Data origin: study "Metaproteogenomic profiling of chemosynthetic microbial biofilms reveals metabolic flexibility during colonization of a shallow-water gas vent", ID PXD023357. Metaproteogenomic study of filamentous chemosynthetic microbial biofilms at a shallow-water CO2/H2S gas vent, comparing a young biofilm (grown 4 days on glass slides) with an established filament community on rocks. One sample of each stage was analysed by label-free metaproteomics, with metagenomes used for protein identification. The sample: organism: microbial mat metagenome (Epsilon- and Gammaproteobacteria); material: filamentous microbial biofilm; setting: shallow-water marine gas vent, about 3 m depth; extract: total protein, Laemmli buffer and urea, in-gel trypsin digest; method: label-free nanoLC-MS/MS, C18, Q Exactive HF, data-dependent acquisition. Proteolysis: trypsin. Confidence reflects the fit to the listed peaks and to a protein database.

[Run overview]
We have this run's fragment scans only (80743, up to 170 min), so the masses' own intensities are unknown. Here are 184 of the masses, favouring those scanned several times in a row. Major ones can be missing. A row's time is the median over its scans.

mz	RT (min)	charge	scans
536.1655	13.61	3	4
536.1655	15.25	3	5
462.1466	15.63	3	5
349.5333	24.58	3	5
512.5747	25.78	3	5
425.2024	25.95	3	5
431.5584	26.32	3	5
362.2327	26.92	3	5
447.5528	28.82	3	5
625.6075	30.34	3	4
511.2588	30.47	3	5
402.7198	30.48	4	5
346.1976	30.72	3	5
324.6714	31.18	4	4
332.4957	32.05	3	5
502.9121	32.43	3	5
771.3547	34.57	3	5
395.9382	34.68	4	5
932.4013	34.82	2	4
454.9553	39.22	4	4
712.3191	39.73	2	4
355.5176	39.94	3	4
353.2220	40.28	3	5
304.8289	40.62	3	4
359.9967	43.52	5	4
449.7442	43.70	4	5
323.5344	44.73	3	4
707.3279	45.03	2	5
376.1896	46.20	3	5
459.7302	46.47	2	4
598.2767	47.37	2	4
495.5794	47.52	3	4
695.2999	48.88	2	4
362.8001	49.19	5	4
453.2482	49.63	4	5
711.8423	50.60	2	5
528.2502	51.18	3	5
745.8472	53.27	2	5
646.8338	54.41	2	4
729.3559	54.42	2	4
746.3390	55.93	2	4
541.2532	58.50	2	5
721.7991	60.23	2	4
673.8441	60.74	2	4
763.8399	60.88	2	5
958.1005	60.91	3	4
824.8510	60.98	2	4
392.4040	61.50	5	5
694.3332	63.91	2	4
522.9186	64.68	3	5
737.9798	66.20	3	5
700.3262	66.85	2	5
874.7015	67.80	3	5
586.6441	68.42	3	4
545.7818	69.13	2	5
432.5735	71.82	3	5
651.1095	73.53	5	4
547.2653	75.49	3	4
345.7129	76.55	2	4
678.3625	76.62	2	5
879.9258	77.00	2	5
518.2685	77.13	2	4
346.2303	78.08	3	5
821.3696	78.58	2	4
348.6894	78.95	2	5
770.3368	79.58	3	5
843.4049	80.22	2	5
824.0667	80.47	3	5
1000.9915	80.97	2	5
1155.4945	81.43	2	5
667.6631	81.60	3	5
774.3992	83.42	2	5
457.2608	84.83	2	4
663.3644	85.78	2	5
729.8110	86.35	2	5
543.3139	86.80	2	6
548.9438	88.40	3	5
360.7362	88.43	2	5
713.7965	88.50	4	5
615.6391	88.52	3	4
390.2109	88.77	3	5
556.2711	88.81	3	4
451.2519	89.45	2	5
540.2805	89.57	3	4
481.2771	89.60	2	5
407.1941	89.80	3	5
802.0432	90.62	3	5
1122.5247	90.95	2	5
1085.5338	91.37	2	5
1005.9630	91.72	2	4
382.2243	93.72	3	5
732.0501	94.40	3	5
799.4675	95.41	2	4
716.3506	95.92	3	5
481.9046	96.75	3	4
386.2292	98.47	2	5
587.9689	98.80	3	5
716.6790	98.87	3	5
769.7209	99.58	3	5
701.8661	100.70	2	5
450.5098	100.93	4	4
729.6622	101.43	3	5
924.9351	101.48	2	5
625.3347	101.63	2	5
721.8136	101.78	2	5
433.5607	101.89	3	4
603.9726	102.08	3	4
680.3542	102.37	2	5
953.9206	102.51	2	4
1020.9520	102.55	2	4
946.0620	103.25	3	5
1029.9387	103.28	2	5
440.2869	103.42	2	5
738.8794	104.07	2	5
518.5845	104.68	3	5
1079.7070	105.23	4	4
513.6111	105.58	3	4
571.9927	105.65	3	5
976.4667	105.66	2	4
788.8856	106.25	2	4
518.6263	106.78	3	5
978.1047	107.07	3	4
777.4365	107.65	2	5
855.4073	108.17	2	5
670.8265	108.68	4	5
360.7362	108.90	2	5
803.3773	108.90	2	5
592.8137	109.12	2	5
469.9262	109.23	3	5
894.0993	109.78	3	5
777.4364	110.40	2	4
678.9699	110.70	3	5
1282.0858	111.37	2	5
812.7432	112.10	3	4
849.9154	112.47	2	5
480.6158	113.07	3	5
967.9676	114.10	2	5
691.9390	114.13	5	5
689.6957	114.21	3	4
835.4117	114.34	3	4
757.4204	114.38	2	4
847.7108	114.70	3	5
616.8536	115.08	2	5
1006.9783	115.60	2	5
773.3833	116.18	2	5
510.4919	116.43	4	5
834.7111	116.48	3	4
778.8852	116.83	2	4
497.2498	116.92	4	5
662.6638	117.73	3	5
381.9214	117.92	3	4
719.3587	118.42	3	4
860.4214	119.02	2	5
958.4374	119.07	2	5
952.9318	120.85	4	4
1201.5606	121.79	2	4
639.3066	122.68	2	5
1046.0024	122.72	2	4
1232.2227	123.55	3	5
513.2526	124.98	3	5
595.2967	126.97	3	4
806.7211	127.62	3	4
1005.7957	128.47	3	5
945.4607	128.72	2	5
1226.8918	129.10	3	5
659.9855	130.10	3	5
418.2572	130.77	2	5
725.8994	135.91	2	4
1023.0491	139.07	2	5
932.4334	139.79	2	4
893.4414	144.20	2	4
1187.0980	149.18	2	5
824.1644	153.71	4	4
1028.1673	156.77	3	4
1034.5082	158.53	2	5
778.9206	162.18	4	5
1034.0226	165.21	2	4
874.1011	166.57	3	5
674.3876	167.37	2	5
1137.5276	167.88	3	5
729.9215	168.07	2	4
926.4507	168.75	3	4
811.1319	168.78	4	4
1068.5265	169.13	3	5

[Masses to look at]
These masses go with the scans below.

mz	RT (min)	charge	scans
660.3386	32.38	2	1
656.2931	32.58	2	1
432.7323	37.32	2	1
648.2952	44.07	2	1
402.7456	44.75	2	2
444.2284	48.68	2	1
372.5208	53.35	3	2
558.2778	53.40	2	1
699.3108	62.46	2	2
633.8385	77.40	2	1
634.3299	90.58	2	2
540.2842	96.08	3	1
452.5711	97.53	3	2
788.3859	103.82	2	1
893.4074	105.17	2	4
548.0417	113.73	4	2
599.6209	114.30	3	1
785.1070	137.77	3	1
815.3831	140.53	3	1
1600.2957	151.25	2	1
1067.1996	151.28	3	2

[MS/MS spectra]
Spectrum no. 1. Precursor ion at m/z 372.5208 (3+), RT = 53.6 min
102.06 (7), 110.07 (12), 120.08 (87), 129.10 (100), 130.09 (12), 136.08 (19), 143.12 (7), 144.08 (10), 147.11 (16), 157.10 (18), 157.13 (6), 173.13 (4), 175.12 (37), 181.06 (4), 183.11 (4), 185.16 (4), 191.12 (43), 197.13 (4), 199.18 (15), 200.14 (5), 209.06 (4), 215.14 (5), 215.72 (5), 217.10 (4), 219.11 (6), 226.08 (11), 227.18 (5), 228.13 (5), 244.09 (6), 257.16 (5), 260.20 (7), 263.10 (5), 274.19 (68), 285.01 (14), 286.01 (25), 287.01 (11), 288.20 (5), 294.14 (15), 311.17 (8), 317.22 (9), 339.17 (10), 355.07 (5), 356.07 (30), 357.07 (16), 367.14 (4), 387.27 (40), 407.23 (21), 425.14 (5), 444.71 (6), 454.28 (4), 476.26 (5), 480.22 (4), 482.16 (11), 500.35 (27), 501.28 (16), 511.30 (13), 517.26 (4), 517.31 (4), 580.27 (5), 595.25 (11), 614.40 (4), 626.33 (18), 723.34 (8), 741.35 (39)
Interpretation: GVAFDDGHGIK - confident
What each peak is:
| m/z | ion |
|---|---|
| 110.07 | immonium H |
| 120.08 | immonium F |
| 129.10 | a2 |
| 130.09 | y1-17 |
| 147.11 | y1 |
| 157.10 | b2 |
| 200.14 | a3 |
| 228.13 | b3 |
| 260.20 | y2 |
| 317.22 | y3 |
| 367.14 | int(DGHG) |
| 425.14 | int(DDGH) |
| 444.71 | y8^2 |
| 454.28 | y4 |
| 511.30 | y5 |
| 626.33 | y6 |
| 723.34 | y7-18 |
| 741.35 | y7 |

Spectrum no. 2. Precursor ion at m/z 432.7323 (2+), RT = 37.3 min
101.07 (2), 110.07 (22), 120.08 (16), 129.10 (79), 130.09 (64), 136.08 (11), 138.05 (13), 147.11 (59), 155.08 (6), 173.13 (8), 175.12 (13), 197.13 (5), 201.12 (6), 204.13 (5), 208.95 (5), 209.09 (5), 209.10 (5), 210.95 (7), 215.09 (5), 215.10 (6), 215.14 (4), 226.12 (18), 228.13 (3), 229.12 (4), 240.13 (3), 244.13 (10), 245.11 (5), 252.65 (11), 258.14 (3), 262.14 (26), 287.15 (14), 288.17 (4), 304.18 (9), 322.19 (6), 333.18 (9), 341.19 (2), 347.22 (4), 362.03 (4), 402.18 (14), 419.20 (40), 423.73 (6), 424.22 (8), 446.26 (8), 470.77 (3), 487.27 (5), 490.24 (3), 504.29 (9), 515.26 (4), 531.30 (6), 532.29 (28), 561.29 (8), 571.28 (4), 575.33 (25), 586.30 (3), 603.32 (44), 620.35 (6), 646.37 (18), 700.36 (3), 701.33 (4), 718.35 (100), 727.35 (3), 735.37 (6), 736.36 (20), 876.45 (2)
Interpretation: FRDIADK - confident
What each peak is:
| m/z | ion |
|---|---|
| 120.08 | immonium F |
| 129.10 | y1-18 |
| 130.09 | y1-17 |
| 147.11 | y1 |
| 201.12 | int(DI-28) |
| 229.12 | int(DI) |
| 244.13 | y2-18 |
| 245.11 | y2-17 |
| 262.14 | y2 |
| 287.15 | b2-17 |
| 304.18 | b2 |
| 333.18 | y3 |
| 402.18 | b3-17 |
| 419.20 | b3 |
| 423.73 | prec-18^2 |
| 446.26 | y4 |
| 504.29 | a4 |
| 515.26 | b4-17 |
| 532.29 | b4 |
| 561.29 | y5 |
| 575.33 | a5 |
| 586.30 | b5-17 |
| 603.32 | b5 |
| 700.36 | y6-17 |
| 701.33 | b6-17 |
| 718.35 | b6 |

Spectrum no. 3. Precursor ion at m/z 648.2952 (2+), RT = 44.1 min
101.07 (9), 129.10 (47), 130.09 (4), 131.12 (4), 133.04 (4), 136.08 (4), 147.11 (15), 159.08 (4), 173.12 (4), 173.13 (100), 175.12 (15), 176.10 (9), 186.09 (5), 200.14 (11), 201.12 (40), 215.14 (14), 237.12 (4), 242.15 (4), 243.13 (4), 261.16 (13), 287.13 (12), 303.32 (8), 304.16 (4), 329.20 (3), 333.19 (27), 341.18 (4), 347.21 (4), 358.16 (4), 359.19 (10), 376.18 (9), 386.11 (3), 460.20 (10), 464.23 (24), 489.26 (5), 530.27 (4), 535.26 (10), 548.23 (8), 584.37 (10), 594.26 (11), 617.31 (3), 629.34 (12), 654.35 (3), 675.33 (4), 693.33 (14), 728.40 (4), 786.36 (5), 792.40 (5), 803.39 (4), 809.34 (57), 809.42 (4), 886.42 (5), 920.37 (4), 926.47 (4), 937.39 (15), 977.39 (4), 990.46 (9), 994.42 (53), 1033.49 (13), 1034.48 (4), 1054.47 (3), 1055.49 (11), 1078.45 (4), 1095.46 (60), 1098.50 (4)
Interpretation: SITGQC[+57.0215]NAMGTR - confident
What each peak is:
| m/z | ion |
|---|---|
| 101.07 | immonium Q |
| 133.04 | immonium C(cam) |
| 159.08 | int(TG) |
| 173.13 | a2 |
| 175.12 | y1 |
| 186.09 | int(GQ) |
| 201.12 | b2 |
| 215.14 | int(IT) |
| 287.13 | int(TGQ) |
| 333.19 | y3 |
| 341.18 | b4-18 |
| 359.19 | b4 |
| 460.20 | y8-18^2 |
| 464.23 | y4 |
| 535.26 | y5 |
| 548.23 | y10^2 |
| 809.34 | y7 |
| 920.37 | y8-17 |
| 937.39 | y8 |
| 977.39 | y9-17 |
| 994.42 | y9 |
| 1095.46 | y10 |

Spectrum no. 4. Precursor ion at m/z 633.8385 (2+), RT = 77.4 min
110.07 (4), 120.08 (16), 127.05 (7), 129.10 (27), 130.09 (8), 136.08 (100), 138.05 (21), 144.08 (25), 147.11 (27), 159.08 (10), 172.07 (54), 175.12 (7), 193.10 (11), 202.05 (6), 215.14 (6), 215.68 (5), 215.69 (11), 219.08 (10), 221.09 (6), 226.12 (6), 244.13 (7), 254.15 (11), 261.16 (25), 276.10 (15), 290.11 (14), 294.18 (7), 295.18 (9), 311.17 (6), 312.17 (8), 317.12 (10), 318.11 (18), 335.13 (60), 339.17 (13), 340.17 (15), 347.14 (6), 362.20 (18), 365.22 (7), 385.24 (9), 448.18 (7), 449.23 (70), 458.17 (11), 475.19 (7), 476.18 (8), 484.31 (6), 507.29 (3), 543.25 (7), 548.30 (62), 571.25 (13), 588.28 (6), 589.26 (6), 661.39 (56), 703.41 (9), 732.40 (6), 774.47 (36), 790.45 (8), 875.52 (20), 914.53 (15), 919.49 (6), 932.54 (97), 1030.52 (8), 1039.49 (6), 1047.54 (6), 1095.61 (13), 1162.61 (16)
Interpretation: NGYGTLIVSTNK - confident
What each peak is:
| m/z | ion |
|---|---|
| 129.10 | y1-18 |
| 130.09 | y1-17 |
| 136.08 | immonium Y |
| 144.08 | a2 |
| 147.11 | y1 |
| 159.08 | int(GT) |
| 172.07 | b2 |
| 193.10 | int(GY-28) |
| 215.14 | int(TL) |
| 221.09 | int(GY) |
| 244.13 | y2-17 |
| 261.16 | y2 |
| 317.12 | b3-18 |
| 318.11 | b3-17 |
| 335.13 | b3 |
| 362.20 | y3 |
| 385.24 | int(GTLI) |
| 449.23 | y4 |
| 475.19 | b5-18 |
| 476.18 | b5-17 |
| 548.30 | y5 |
| 588.28 | b6-18 |
| 589.26 | b6-17 |
| 661.39 | y6 |
| 774.47 | y7 |
| 875.52 | y8 |
| 914.53 | y9-18 |
| 932.54 | y9 |
| 1095.61 | y10 |

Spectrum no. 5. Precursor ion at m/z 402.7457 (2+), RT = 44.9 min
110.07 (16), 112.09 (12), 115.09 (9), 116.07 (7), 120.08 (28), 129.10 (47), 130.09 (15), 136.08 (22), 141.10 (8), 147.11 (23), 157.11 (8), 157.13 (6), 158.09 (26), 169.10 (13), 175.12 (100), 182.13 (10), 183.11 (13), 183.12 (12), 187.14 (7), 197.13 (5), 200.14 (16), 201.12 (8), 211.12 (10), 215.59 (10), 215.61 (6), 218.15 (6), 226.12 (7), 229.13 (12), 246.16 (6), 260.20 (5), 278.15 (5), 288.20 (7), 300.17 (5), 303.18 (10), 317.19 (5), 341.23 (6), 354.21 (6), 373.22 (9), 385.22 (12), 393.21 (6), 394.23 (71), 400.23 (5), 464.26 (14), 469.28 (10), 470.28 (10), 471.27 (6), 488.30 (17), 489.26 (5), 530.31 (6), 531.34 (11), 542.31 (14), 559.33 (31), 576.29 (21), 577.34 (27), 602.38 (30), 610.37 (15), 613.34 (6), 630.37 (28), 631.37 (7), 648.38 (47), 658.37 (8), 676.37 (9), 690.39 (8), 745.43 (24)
Interpretation: RAIFAAR - confident
What each peak is:
| m/z | ion |
|---|---|
| 112.09 | immonium R-17 |
| 120.08 | immonium F |
| 157.11 | y1-18 |
| 158.09 | y1-17 |
| 175.12 | y1 |
| 211.12 | b2-17 |
| 229.13 | y2-17 |
| 246.16 | y2 |
| 300.17 | y3-17 |
| 317.19 | y3 |
| 341.23 | b3 |
| 394.23 | prec-17^2 |
| 464.26 | y4 |
| 471.27 | b4-17 |
| 488.30 | b4 |
| 531.34 | a5 |
| 542.31 | b5-17 |
| 559.33 | b5 |
| 577.34 | y5 |
| 602.38 | a6 |
| 613.34 | b6-17 |
| 630.37 | b6 |
| 648.38 | y6 |

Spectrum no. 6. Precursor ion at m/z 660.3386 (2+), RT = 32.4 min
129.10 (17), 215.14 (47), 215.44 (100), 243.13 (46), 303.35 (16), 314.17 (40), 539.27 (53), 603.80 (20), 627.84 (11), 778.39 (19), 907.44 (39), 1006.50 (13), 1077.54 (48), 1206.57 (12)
Interpretation: IEAVQ[+0.9840]KEGETSK - fairly confident
What each peak is:
| m/z | ion |
|---|---|
| 129.10 | y1-18 |
| 215.14 | a2 |
| 243.13 | b2 |
| 314.17 | b3 |
| 539.27 | y10^2 |
| 603.80 | y11^2 |
| 778.39 | y7 |
| 907.44 | y8 |
| 1006.50 | y9 |
| 1077.54 | y10 |
| 1206.57 | y11 |

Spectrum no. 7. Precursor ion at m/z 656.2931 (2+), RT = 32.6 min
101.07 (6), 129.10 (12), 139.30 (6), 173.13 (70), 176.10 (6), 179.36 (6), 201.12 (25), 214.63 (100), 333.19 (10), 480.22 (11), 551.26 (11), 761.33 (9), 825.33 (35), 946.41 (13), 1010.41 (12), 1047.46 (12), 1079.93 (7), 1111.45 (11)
Against scan 3, the neutral mass is about 16.00 Da heavier. Shared peaks include that scan's b2 and y3. Shifted by that mass: scan 3's y4 to 480.22, y5 to 551.26, y7 to 825.33, y9 to 1010.41, y10 to 1111.45.
Interpretation: SITGQC[+57.0215]NAM[+15.9949]GTR - confident
What each peak is:
| m/z | ion |
|---|---|
| 101.07 | immonium Q |
| 173.13 | a2 |
| 201.12 | b2 |
| 333.19 | y3 |
| 480.22 | y4 |
| 551.26 | y5 |
| 761.33 | b7 |
| 825.33 | y7 |
| 946.41 | y9-64 |
| 1010.41 | y9 |
| 1047.46 | y10-64 |
| 1111.45 | y10 |

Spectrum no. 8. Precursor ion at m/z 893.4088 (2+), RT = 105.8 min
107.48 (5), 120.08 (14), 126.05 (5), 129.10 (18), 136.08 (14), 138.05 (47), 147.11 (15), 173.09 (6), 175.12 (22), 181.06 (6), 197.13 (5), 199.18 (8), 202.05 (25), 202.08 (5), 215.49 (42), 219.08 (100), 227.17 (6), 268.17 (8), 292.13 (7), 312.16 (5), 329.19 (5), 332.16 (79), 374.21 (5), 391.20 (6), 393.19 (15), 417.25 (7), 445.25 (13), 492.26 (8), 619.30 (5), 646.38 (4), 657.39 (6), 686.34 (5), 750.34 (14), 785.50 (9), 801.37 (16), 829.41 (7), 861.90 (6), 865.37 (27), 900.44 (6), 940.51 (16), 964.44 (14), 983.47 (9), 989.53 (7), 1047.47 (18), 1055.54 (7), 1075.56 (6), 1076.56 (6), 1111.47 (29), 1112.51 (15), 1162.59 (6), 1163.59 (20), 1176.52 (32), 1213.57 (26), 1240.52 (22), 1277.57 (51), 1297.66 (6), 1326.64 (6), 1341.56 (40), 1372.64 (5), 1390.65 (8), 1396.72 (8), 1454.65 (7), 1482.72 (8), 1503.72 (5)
Interpretation: unidentified

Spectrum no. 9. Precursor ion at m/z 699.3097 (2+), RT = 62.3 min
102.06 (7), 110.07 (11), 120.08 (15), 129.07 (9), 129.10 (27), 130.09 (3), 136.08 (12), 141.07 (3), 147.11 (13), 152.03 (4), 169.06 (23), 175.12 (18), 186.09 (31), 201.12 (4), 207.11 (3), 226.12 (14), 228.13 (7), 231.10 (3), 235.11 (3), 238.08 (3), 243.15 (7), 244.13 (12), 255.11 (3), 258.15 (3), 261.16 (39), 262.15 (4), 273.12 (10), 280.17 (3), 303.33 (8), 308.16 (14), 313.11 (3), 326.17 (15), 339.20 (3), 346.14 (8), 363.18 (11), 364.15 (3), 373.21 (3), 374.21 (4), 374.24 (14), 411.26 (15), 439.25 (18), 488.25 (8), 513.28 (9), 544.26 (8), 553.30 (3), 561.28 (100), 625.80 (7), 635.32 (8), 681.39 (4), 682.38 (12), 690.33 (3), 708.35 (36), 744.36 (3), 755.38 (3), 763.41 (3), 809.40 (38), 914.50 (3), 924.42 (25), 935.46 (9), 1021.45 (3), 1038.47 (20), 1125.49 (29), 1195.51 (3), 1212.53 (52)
Interpretation: GQSSNDTFPTGMR - confident
What each peak is:
| m/z | ion |
|---|---|
| 120.08 | immonium F |
| 169.06 | b2-17 |
| 175.12 | y1 |
| 186.09 | b2 |
| 255.11 | b3-18 |
| 273.12 | b3 |
| 346.14 | int(DTF-18) |
| 363.18 | y3 |
| 364.15 | int(DTF) |
| 544.26 | y5-17 |
| 561.28 | y5 |
| 690.33 | y6-18 |
| 708.35 | y6 |
| 809.40 | y7 |
| 924.42 | y8 |
| 1021.45 | y9-17 |
| 1038.47 | y9 |
| 1125.49 | y10 |
| 1195.51 | y11-17 |
| 1212.53 | y11 |

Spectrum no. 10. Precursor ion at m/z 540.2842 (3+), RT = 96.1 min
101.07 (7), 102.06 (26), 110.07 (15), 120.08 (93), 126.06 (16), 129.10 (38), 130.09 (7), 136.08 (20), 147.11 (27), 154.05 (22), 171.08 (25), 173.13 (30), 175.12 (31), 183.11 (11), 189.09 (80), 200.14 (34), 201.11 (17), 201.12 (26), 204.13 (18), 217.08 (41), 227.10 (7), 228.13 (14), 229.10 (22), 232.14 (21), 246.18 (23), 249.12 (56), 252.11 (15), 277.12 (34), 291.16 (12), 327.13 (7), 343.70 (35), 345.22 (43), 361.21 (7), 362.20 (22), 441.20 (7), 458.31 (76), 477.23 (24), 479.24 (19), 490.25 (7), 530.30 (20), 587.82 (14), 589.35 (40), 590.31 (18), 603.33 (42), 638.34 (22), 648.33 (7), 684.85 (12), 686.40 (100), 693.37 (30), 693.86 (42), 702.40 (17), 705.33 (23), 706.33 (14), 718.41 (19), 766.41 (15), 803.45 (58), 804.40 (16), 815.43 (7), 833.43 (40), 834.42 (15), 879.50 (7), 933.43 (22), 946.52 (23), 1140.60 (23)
Interpretation: NINHPEVEPMIIGR - confident
What each peak is:
| m/z | ion |
|---|---|
| 102.06 | immonium E |
| 110.07 | immonium H |
| 175.12 | y1 |
| 200.14 | a2 |
| 228.13 | b2 |
| 232.14 | y2 |
| 343.70 | y6^2 |
| 345.22 | y3 |
| 458.31 | y4 |
| 479.24 | b4 |
| 589.35 | y5 |
| 686.40 | y6 |
| 705.33 | b6 |
| 804.40 | b7 |
| 1140.60 | y10 |

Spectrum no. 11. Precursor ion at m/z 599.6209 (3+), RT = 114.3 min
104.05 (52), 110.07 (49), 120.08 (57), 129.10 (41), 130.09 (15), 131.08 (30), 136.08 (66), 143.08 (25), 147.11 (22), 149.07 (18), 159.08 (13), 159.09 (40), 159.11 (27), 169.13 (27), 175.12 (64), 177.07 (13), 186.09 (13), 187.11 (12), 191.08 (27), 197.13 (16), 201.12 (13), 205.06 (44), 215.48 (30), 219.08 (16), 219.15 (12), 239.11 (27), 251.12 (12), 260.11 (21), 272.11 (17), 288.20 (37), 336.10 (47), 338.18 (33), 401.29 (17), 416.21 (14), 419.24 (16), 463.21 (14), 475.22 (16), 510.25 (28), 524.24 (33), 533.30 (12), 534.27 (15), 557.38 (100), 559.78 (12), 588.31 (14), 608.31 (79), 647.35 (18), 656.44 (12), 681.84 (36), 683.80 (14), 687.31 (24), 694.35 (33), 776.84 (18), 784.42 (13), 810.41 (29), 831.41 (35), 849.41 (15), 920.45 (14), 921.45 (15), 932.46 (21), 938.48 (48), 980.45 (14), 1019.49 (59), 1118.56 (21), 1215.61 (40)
Interpretation: M[+15.9949]GMVFPVSTHNYELR - fairly confident
What each peak is:
| m/z | ion |
|---|---|
| 104.05 | immonium M |
| 110.07 | immonium H |
| 120.08 | immonium F |
| 136.08 | immonium Y |
| 159.11 | int(VS-28) |
| 169.13 | int(PV-28) |
| 175.12 | y1 |
| 177.07 | a2 |
| 187.11 | int(VS) |
| 197.13 | int(PV) |
| 205.06 | b2 |
| 239.11 | int(TH) |
| 272.11 | b3-64 |
| 288.20 | y2 |
| 336.10 | b3 |
| 416.21 | y6^2 |
| 510.25 | y8^2 |
| 559.78 | y9^2 |
| 608.31 | y10^2 |
| 681.84 | y11^2 |
| 694.35 | y5 |
| 831.41 | y6 |
| 932.46 | y7 |
| 1019.49 | y8 |
| 1118.56 | y9 |
| 1215.61 | y10 |

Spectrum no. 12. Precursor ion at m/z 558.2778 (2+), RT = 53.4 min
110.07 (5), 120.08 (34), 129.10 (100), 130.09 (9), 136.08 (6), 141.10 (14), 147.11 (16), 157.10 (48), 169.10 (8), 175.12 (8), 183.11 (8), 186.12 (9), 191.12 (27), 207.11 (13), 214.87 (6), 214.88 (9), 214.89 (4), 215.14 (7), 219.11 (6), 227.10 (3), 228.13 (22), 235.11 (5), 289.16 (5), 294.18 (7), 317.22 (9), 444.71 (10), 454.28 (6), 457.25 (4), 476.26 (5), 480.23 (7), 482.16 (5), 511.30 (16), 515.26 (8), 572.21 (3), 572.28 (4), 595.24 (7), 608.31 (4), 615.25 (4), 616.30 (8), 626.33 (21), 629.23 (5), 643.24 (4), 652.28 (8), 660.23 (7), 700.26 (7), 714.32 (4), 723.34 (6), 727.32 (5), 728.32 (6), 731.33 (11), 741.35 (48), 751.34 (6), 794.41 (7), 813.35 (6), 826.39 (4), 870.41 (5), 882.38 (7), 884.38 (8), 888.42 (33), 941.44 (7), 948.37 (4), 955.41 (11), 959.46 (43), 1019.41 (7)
The same neutral mass as scan 1, in a different charge state and at about the same time. Shared peaks include that scan's b3, y1, y3, y4, y5, y6, y7 and y8^2.
Interpretation: GVAFDDGHGIK - confident
What each peak is:
| m/z | ion |
|---|---|
| 110.07 | immonium H |
| 120.08 | immonium F |
| 129.10 | a2 |
| 130.09 | y1-17 |
| 147.11 | y1 |
| 157.10 | b2 |
| 191.12 | int(AF-28) |
| 219.11 | int(AF) |
| 228.13 | b3 |
| 317.22 | y3 |
| 444.71 | y8^2 |
| 454.28 | y4 |
| 480.23 | y9^2 |
| 511.30 | y5 |
| 608.31 | y6-18 |
| 626.33 | y6 |
| 723.34 | y7-18 |
| 741.35 | y7 |
| 870.41 | y8-18 |
| 888.42 | y8 |
| 941.44 | y9-18 |
| 959.46 | y9 |
Looks chimeric with: PADM[+15.9949]NDYFK, 2+, precursor 558.74. Ions: b2 169.10, y2 294.18, y3 457.25, b6 660.23, y7 948.37, y8 1019.41

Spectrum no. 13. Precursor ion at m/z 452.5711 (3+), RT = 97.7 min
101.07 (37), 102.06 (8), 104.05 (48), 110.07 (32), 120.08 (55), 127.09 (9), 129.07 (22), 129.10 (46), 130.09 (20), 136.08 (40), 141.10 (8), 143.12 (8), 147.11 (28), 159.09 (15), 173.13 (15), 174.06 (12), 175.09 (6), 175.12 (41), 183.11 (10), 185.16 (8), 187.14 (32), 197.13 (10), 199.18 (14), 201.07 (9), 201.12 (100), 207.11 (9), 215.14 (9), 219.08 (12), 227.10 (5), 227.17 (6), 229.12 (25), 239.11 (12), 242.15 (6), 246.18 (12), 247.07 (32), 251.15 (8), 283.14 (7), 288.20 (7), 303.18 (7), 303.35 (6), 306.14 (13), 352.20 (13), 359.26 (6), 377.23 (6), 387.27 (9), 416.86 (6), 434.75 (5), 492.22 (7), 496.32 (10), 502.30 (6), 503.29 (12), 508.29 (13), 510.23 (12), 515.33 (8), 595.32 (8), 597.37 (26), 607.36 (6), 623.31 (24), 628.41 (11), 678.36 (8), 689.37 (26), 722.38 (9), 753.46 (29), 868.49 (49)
Interpretation: GAMDIDGVTHIVK - confident
What each peak is:
| m/z | ion |
|---|---|
| 101.07 | a2 |
| 104.05 | immonium M |
| 110.07 | immonium H |
| 129.07 | b2 |
| 129.10 | y1-18 |
| 130.09 | y1-17 |
| 147.11 | y1 |
| 246.18 | y2 |
| 352.20 | int(THI) |
| 359.26 | y3 |
| 377.23 | y7^2 |
| 434.75 | y8^2 |
| 496.32 | y4 |
| 597.37 | y5 |
| 678.36 | prec^2 |
| 753.46 | y7 |
| 868.49 | y8 |

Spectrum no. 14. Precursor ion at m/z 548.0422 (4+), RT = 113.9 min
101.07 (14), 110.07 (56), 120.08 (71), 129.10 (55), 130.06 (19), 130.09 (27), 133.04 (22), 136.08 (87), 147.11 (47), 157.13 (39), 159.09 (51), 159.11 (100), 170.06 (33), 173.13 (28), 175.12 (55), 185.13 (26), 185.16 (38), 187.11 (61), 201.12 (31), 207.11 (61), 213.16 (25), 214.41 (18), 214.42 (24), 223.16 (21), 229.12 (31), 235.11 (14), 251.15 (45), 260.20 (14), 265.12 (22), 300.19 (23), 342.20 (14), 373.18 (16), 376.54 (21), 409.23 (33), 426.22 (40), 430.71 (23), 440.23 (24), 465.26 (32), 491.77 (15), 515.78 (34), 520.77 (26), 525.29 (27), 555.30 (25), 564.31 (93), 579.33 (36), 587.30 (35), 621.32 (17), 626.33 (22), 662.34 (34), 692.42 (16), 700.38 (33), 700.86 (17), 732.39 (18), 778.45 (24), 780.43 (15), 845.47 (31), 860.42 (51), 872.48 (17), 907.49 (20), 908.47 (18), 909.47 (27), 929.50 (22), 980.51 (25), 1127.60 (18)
Interpretation: SVLVEYVSANPTGPLHVGHGR - confident
What each peak is:
| m/z | ion |
|---|---|
| 110.07 | immonium H |
| 136.08 | immonium Y |
| 159.11 | a2 |
| 175.12 | y1 |
| 187.11 | b2 |
| 300.19 | b3 |
| 342.20 | int(LVE) |
| 376.54 | y11^3 |
| 426.22 | y4 |
| 465.26 | y9^2 |
| 515.78 | y10^2 |
| 525.29 | y5 |
| 555.30 | y11-18^2 |
| 564.31 | y11^2 |
| 621.32 | y12^2 |
| 662.34 | y6 |
| 872.48 | y8 |
| 929.50 | y9 |
| 1127.60 | y11 |

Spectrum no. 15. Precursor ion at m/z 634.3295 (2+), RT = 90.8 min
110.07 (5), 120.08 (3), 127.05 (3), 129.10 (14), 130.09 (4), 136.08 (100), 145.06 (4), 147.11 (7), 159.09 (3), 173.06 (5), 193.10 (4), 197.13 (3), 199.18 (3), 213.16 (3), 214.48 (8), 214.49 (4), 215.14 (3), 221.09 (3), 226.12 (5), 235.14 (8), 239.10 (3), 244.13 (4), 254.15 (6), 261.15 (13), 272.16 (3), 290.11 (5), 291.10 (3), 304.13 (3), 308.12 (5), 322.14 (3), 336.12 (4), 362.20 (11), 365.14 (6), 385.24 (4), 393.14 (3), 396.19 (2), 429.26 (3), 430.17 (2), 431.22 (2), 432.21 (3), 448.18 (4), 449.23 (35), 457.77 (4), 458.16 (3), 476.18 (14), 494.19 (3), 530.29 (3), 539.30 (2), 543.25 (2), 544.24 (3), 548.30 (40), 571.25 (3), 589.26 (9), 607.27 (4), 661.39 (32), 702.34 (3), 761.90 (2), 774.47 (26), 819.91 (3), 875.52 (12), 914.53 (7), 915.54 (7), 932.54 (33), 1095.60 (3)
Compared with scan 4, the neutral mass is about 0.98 Da heavier. Recurring here: scan 4's y3, y4, y5, y6, y7, y8, y9 and y10. Shifted by that mass: scan 4's b2 to 173.06, b3 to 336.12.
Interpretation: N[+0.9840]GYGTLIVSTNK - confident
What each peak is:
| m/z | ion |
|---|---|
| 129.10 | y1-18 |
| 130.09 | y1-17 |
| 136.08 | immonium Y |
| 145.06 | a2 |
| 147.11 | y1 |
| 173.06 | b2 |
| 193.10 | int(GY-28) |
| 197.13 | int(TL-18) |
| 213.16 | int(IV) |
| 215.14 | int(TL) |
| 221.09 | int(GY) |
| 244.13 | y2-17 |
| 254.15 | int(GTL-18) |
| 261.15 | y2 |
| 272.16 | int(GTL) |
| 304.13 | int(YGT-18) |
| 308.12 | a3 |
| 322.14 | int(YGT) |
| 336.12 | b3 |
| 362.20 | y3 |
| 365.14 | a4 |
| 385.24 | int(GTLI) |
| 393.14 | b4 |
| 429.26 | y8-18^2 |
| 431.22 | y4-18 |
| 432.21 | y4-17 |
| 449.23 | y4 |
| 457.77 | y9-18^2 |
| 476.18 | b5-18 |
| 494.19 | b5 |
| 530.29 | y5-18 |
| 539.30 | y10-18^2 |
| 548.30 | y5 |
| 589.26 | b6-18 |
| 607.27 | b6 |
| 661.39 | y6 |
| 702.34 | b7-18 |
| 774.47 | y7 |
| 875.52 | y8 |
| 914.53 | y9-18 |
| 932.54 | y9 |
| 1095.60 | y10 |

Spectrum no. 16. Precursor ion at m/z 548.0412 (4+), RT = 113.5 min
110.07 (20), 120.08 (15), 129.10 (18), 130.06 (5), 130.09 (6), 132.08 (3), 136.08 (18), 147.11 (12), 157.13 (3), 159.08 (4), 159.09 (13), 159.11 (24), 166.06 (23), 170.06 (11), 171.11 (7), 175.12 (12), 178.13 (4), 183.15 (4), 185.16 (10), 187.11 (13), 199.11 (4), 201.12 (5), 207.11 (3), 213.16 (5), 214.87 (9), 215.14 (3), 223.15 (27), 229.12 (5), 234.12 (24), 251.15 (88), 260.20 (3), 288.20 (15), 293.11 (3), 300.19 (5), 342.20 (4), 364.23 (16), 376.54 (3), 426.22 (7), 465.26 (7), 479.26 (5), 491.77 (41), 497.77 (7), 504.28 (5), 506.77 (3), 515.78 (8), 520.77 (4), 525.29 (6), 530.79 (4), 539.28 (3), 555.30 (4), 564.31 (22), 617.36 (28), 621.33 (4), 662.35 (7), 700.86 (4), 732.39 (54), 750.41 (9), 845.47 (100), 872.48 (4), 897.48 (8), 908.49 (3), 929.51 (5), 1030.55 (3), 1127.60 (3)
The same precursor as scan 14 and at about the same time. The peaks in common include scan 14's y8, y9, y9^2, y10^2, y11, y11^2, y11^3 and y12^2.
Interpretation: SVLVEYVSANPTGPLHVGHGR - confident
What each peak is:
| m/z | ion |
|---|---|
| 110.07 | immonium H |
| 136.08 | immonium Y |
| 159.11 | a2 |
| 175.12 | y1 |
| 187.11 | b2 |
| 300.19 | b3 |
| 342.20 | int(LVE) |
| 376.54 | y11^3 |
| 426.22 | y4 |
| 465.26 | y9^2 |
| 506.77 | y10-18^2 |
| 515.78 | y10^2 |
| 525.29 | y5 |
| 555.30 | y11-18^2 |
| 564.31 | y11^2 |
| 621.33 | y12^2 |
| 662.35 | y6 |
| 872.48 | y8 |
| 929.51 | y9 |
| 1030.55 | y10 |
| 1127.60 | y11 |

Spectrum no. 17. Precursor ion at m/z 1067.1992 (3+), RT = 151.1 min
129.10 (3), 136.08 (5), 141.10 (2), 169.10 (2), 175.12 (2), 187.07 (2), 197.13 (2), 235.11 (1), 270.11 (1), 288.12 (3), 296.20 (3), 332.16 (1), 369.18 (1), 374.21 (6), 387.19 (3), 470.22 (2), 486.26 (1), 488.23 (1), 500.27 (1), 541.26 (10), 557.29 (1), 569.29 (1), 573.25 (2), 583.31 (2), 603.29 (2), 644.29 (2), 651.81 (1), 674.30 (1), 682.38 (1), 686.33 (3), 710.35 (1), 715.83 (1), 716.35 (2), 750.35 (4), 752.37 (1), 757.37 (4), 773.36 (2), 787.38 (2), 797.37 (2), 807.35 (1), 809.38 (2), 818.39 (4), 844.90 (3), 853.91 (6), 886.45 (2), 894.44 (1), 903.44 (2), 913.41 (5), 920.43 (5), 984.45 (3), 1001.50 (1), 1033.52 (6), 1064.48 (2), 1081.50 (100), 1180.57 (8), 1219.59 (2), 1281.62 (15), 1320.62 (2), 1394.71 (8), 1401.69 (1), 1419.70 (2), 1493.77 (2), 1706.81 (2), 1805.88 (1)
Interpretation: LKEDAEAYLGETVTDAVITVPAYFNDAQR - confident
What each peak is:
| m/z | ion |
|---|---|
| 136.08 | immonium Y |
| 141.10 | int(PA-28) |
| 169.10 | int(PA) |
| 175.12 | y1 |
| 187.07 | int(DA) |
| 197.13 | int(VP) |
| 235.11 | int(AY) |
| 270.11 | int(GET-18) |
| 288.12 | int(GET) |
| 332.16 | int(PAY) |
| 374.21 | y3 |
| 387.19 | int(GETV) |
| 486.26 | b4 |
| 541.26 | y9^2 |
| 557.29 | b5 |
| 603.29 | y5 |
| 651.81 | b12-18^2 |
| 686.33 | b6 |
| 710.35 | b13^2 |
| 750.35 | y6 |
| 757.37 | b7 |
| 809.38 | b15-18^2 |
| 818.39 | b15^2 |
| 844.90 | b16-18^2 |
| 853.91 | b16^2 |
| 894.44 | b17-18^2 |
| 903.44 | b17^2 |
| 913.41 | y7 |
| 920.43 | b8 |
| 984.45 | y8 |
| 1001.50 | b19-18^2 |
| 1033.52 | b9 |
| 1064.48 | y9-17 |
| 1081.50 | y9 |
| 1180.57 | y10 |
| 1219.59 | b11 |
| 1281.62 | y11 |
| 1320.62 | b12 |
| 1394.71 | y12 |
| 1401.69 | b13-18 |
| 1419.70 | b13 |
| 1493.77 | y13 |
| 1706.81 | b16 |
| 1805.88 | b17 |

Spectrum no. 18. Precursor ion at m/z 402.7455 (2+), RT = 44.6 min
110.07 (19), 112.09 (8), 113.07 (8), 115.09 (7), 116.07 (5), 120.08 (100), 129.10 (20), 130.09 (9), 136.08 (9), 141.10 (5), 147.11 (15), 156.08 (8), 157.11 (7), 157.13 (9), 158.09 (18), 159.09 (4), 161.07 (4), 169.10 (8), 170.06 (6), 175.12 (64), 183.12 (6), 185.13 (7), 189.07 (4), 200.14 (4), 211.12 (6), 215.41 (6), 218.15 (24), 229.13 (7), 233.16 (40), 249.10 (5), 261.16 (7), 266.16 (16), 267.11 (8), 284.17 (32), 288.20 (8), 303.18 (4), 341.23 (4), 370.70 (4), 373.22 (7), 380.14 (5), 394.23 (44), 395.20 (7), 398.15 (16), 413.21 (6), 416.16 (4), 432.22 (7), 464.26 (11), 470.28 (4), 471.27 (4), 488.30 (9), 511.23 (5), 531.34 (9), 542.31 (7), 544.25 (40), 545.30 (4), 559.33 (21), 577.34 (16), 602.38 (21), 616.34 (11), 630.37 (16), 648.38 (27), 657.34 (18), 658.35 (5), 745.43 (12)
Same precursor as scan 5 and at about the same time. The peaks in common include that scan's b3, b4, b5, b6, y1, y4, y5 and y6.
Interpretation: RAIFAAR - confident
What each peak is:
| m/z | ion |
|---|---|
| 112.09 | immonium R-17 |
| 120.08 | immonium F |
| 157.11 | y1-18 |
| 157.13 | int(AI-28) |
| 158.09 | y1-17 |
| 175.12 | y1 |
| 185.13 | int(AI) |
| 211.12 | b2-17 |
| 229.13 | y2-17 |
| 233.16 | int(IF-28) |
| 261.16 | int(IF) |
| 341.23 | b3 |
| 394.23 | prec-17^2 |
| 464.26 | y4 |
| 471.27 | b4-17 |
| 488.30 | b4 |
| 531.34 | a5 |
| 542.31 | b5-17 |
| 559.33 | b5 |
| 577.34 | y5 |
| 602.38 | a6 |
| 630.37 | b6 |
| 648.38 | y6 |

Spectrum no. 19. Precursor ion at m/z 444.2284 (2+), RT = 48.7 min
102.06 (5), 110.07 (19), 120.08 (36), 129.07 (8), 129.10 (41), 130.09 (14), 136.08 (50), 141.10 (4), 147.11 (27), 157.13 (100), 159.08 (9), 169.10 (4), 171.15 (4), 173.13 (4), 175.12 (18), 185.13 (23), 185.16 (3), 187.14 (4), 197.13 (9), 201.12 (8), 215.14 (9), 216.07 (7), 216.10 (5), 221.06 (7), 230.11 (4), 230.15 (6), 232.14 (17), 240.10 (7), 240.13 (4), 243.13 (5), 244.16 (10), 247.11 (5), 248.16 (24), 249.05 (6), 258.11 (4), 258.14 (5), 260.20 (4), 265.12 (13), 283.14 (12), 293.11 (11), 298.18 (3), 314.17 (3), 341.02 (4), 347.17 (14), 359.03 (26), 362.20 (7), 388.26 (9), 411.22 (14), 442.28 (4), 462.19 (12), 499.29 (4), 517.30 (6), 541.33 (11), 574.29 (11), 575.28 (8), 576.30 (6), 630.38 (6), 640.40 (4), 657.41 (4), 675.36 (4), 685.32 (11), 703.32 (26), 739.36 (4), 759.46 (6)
Interpretation: AIEYYTK - fairly confident
What each peak is:
| m/z | ion |
|---|---|
| 102.06 | immonium E |
| 129.10 | y1-18 |
| 130.09 | y1-17 |
| 136.08 | immonium Y |
| 147.11 | y1 |
| 157.13 | a2 |
| 185.13 | b2 |
| 215.14 | int(IE-28) |
| 230.15 | y2-18 |
| 243.13 | int(IE) |
| 247.11 | int(YT-18) |
| 248.16 | y2 |
| 265.12 | int(YT) |
| 293.11 | int(EY) |
| 314.17 | b3 |
| 411.22 | y3 |
| 574.29 | y4 |
| 685.32 | y5-18 |
| 703.32 | y5 |

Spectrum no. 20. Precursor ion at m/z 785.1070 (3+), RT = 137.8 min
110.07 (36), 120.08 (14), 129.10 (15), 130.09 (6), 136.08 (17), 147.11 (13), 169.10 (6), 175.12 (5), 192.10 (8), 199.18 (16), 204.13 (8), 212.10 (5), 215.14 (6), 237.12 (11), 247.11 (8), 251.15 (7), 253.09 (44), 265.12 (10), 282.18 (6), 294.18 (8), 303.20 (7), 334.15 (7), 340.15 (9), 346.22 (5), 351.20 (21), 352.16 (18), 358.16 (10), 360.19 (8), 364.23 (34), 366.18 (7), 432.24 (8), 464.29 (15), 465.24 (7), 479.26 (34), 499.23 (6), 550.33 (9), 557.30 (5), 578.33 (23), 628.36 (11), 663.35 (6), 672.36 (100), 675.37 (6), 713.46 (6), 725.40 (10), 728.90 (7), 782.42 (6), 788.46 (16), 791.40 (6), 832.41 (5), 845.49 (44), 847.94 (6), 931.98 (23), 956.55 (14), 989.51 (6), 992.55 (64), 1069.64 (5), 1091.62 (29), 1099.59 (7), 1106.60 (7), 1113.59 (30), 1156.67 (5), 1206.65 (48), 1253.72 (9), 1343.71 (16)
Interpretation: RFQPVKVDEPSINEALQILR at M+1 - fairly confident
What each peak is:
| m/z | ion |
|---|---|
| 120.08 | immonium F |
| 175.12 | y1 |
| 432.24 | b3 |
| 628.36 | b5 |
| 713.46 | y6 |
| 956.55 | y8 |
| 1069.64 | y9 |
| 1099.59 | b9 |
| 1156.67 | y10 |
| 1253.72 | y11 |

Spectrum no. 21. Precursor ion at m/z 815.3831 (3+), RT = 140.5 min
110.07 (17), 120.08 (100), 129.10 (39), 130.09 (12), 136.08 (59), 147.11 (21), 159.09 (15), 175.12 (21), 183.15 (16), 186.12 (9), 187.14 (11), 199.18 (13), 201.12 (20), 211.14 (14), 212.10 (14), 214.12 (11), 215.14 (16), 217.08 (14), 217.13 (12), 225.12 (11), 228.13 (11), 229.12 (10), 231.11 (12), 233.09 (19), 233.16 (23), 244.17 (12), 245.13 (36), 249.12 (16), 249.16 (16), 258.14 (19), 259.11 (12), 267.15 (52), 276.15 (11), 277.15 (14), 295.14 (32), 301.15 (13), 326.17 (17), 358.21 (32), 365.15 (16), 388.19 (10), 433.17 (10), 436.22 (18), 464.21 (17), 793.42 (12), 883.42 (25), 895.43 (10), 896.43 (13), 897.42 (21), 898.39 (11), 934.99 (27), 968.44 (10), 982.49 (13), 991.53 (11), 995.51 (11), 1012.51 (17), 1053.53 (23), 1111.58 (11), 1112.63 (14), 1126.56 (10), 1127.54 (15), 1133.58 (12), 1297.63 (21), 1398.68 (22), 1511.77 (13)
Interpretation: FFVGPNVDEGFYYDFRVDEK at M+1 - tentative
What each peak is:
| m/z | ion |
|---|---|
| 120.08 | immonium F |
| 129.10 | y1-18 |
| 130.09 | y1-17 |
| 136.08 | immonium Y |
| 147.11 | y1 |
| 258.14 | y2-18 |
| 267.15 | a2 |
| 276.15 | y2 |
| 295.14 | b2 |
| 793.42 | y6 |
| 968.44 | b16-18^2 |

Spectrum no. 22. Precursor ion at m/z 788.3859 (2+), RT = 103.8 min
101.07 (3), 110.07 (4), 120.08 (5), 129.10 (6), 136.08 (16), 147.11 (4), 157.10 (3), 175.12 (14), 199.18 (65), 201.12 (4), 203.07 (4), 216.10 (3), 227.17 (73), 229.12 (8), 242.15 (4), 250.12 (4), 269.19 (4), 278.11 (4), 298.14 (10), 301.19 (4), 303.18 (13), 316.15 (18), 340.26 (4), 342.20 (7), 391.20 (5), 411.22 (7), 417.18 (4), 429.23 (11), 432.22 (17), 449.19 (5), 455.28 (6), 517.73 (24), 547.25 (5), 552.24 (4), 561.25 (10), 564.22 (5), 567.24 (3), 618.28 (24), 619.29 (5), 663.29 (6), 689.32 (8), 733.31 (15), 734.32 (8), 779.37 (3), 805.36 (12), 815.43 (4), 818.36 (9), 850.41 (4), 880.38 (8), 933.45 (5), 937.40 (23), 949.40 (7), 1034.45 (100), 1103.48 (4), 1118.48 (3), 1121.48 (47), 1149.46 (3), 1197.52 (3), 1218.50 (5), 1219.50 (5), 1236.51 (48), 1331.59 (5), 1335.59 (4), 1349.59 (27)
Interpretation: ILIDSPGFDADEQR - confident
What each peak is:
| m/z | ion |
|---|---|
| 101.07 | immonium Q |
| 120.08 | immonium F |
| 175.12 | y1 |
| 199.18 | a2 |
| 201.12 | int(ID-28) |
| 203.07 | int(DS) |
| 227.17 | b2 |
| 229.12 | int(ID) |
| 298.14 | int(IDS-18) |
| 303.18 | y2 |
| 316.15 | int(IDS) |
| 340.26 | b3 |
| 342.20 | int(LID) |
| 417.18 | int(PGFD) |
| 429.23 | int(LIDS) |
| 432.22 | y3 |
| 455.28 | b4 |
| 517.73 | y9^2 |
| 547.25 | y4 |
| 552.24 | y10-18^2 |
| 561.25 | y10^2 |
| 618.28 | y5 |
| 733.31 | y6 |
| 880.38 | y7 |
| 937.40 | y8 |
| 1034.45 | y9 |
| 1103.48 | y10-18 |
| 1121.48 | y10 |
| 1218.50 | y11-18 |
| 1219.50 | y11-18+i |
| 1236.51 | y11 |
| 1331.59 | y12-18 |
| 1349.59 | y12 |

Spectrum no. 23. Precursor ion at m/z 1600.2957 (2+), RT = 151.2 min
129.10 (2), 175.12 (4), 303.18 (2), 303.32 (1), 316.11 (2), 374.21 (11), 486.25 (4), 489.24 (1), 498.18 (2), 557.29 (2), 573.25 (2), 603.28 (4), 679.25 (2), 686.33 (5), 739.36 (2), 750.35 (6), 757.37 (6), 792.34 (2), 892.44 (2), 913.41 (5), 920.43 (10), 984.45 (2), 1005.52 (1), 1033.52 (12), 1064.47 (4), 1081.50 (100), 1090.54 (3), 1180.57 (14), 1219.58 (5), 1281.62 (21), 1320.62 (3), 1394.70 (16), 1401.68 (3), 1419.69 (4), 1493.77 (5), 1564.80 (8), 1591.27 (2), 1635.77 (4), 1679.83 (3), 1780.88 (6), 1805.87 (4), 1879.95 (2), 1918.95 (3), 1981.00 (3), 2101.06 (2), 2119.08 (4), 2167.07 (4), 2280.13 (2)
Same neutral mass as scan 17, at another charge and at about the same time. Shared peaks include scan 17's y6, y7, y8, y9, y10, y11, y12 and y13.
Interpretation: LKEDAEAYLGETVTDAVITVPAYFNDAQR - confident
What each peak is:
| m/z | ion |
|---|---|
| 175.12 | y1 |
| 303.18 | y2 |
| 316.11 | int(EDA) |
| 374.21 | y3 |
| 486.25 | b4 |
| 489.24 | y4 |
| 557.29 | b5 |
| 603.28 | y5 |
| 686.33 | b6 |
| 739.36 | b7-18 |
| 750.35 | y6 |
| 757.37 | b7 |
| 892.44 | a8 |
| 913.41 | y7 |
| 920.43 | b8 |
| 984.45 | y8 |
| 1005.52 | a9 |
| 1033.52 | b9 |
| 1064.47 | y9-17 |
| 1081.50 | y9 |
| 1090.54 | b10 |
| 1180.57 | y10 |
| 1219.58 | b11 |
| 1281.62 | y11 |
| 1320.62 | b12 |
| 1394.70 | y12 |
| 1401.68 | b13-18 |
| 1419.69 | b13 |
| 1493.77 | y13 |
| 1564.80 | y14 |
| 1591.27 | prec-18^2 |
| 1635.77 | b15 |
| 1679.83 | y15 |
| 1780.88 | y16 |
| 1805.87 | b17 |
| 1879.95 | y17 |
| 1918.95 | b18 |
| 1981.00 | y18 |
| 2101.06 | b20-18 |
| 2119.08 | b20 |
| 2167.07 | y20 |
| 2280.13 | y21 |

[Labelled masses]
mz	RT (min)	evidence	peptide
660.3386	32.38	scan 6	IEAVQ[+0.9840]KEGETSK
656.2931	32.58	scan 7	SITGQC[+57.0215]NAM[+15.9949]GTR
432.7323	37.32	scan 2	FRDIADK
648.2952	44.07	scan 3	SITGQC[+57.0215]NAMGTR
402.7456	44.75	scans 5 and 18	RAIFAAR
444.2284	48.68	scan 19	AIEYYTK
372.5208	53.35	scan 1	GVAFDDGHGIK
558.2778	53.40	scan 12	GVAFDDGHGIK
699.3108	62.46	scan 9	GQSSNDTFPTGMR
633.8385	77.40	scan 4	NGYGTLIVSTNK
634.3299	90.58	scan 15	N[+0.9840]GYGTLIVSTNK
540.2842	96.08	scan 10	NINHPEVEPMIIGR
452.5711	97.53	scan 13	GAMDIDGVTHIVK
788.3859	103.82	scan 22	ILIDSPGFDADEQR
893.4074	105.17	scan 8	unassigned
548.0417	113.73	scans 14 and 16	SVLVEYVSANPTGPLHVGHGR
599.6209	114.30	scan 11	M[+15.9949]GMVFPVSTHNYELR
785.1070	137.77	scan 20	RFQPVKVDEPSINEALQILR at M+1
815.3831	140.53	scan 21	FFVGPNVDEGFYYDFRVDEK at M+1 (uncertain)
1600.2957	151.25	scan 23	LKEDAEAYLGETVTDAVITVPAYFNDAQR
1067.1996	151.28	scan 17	LKEDAEAYLGETVTDAVITVPAYFNDAQR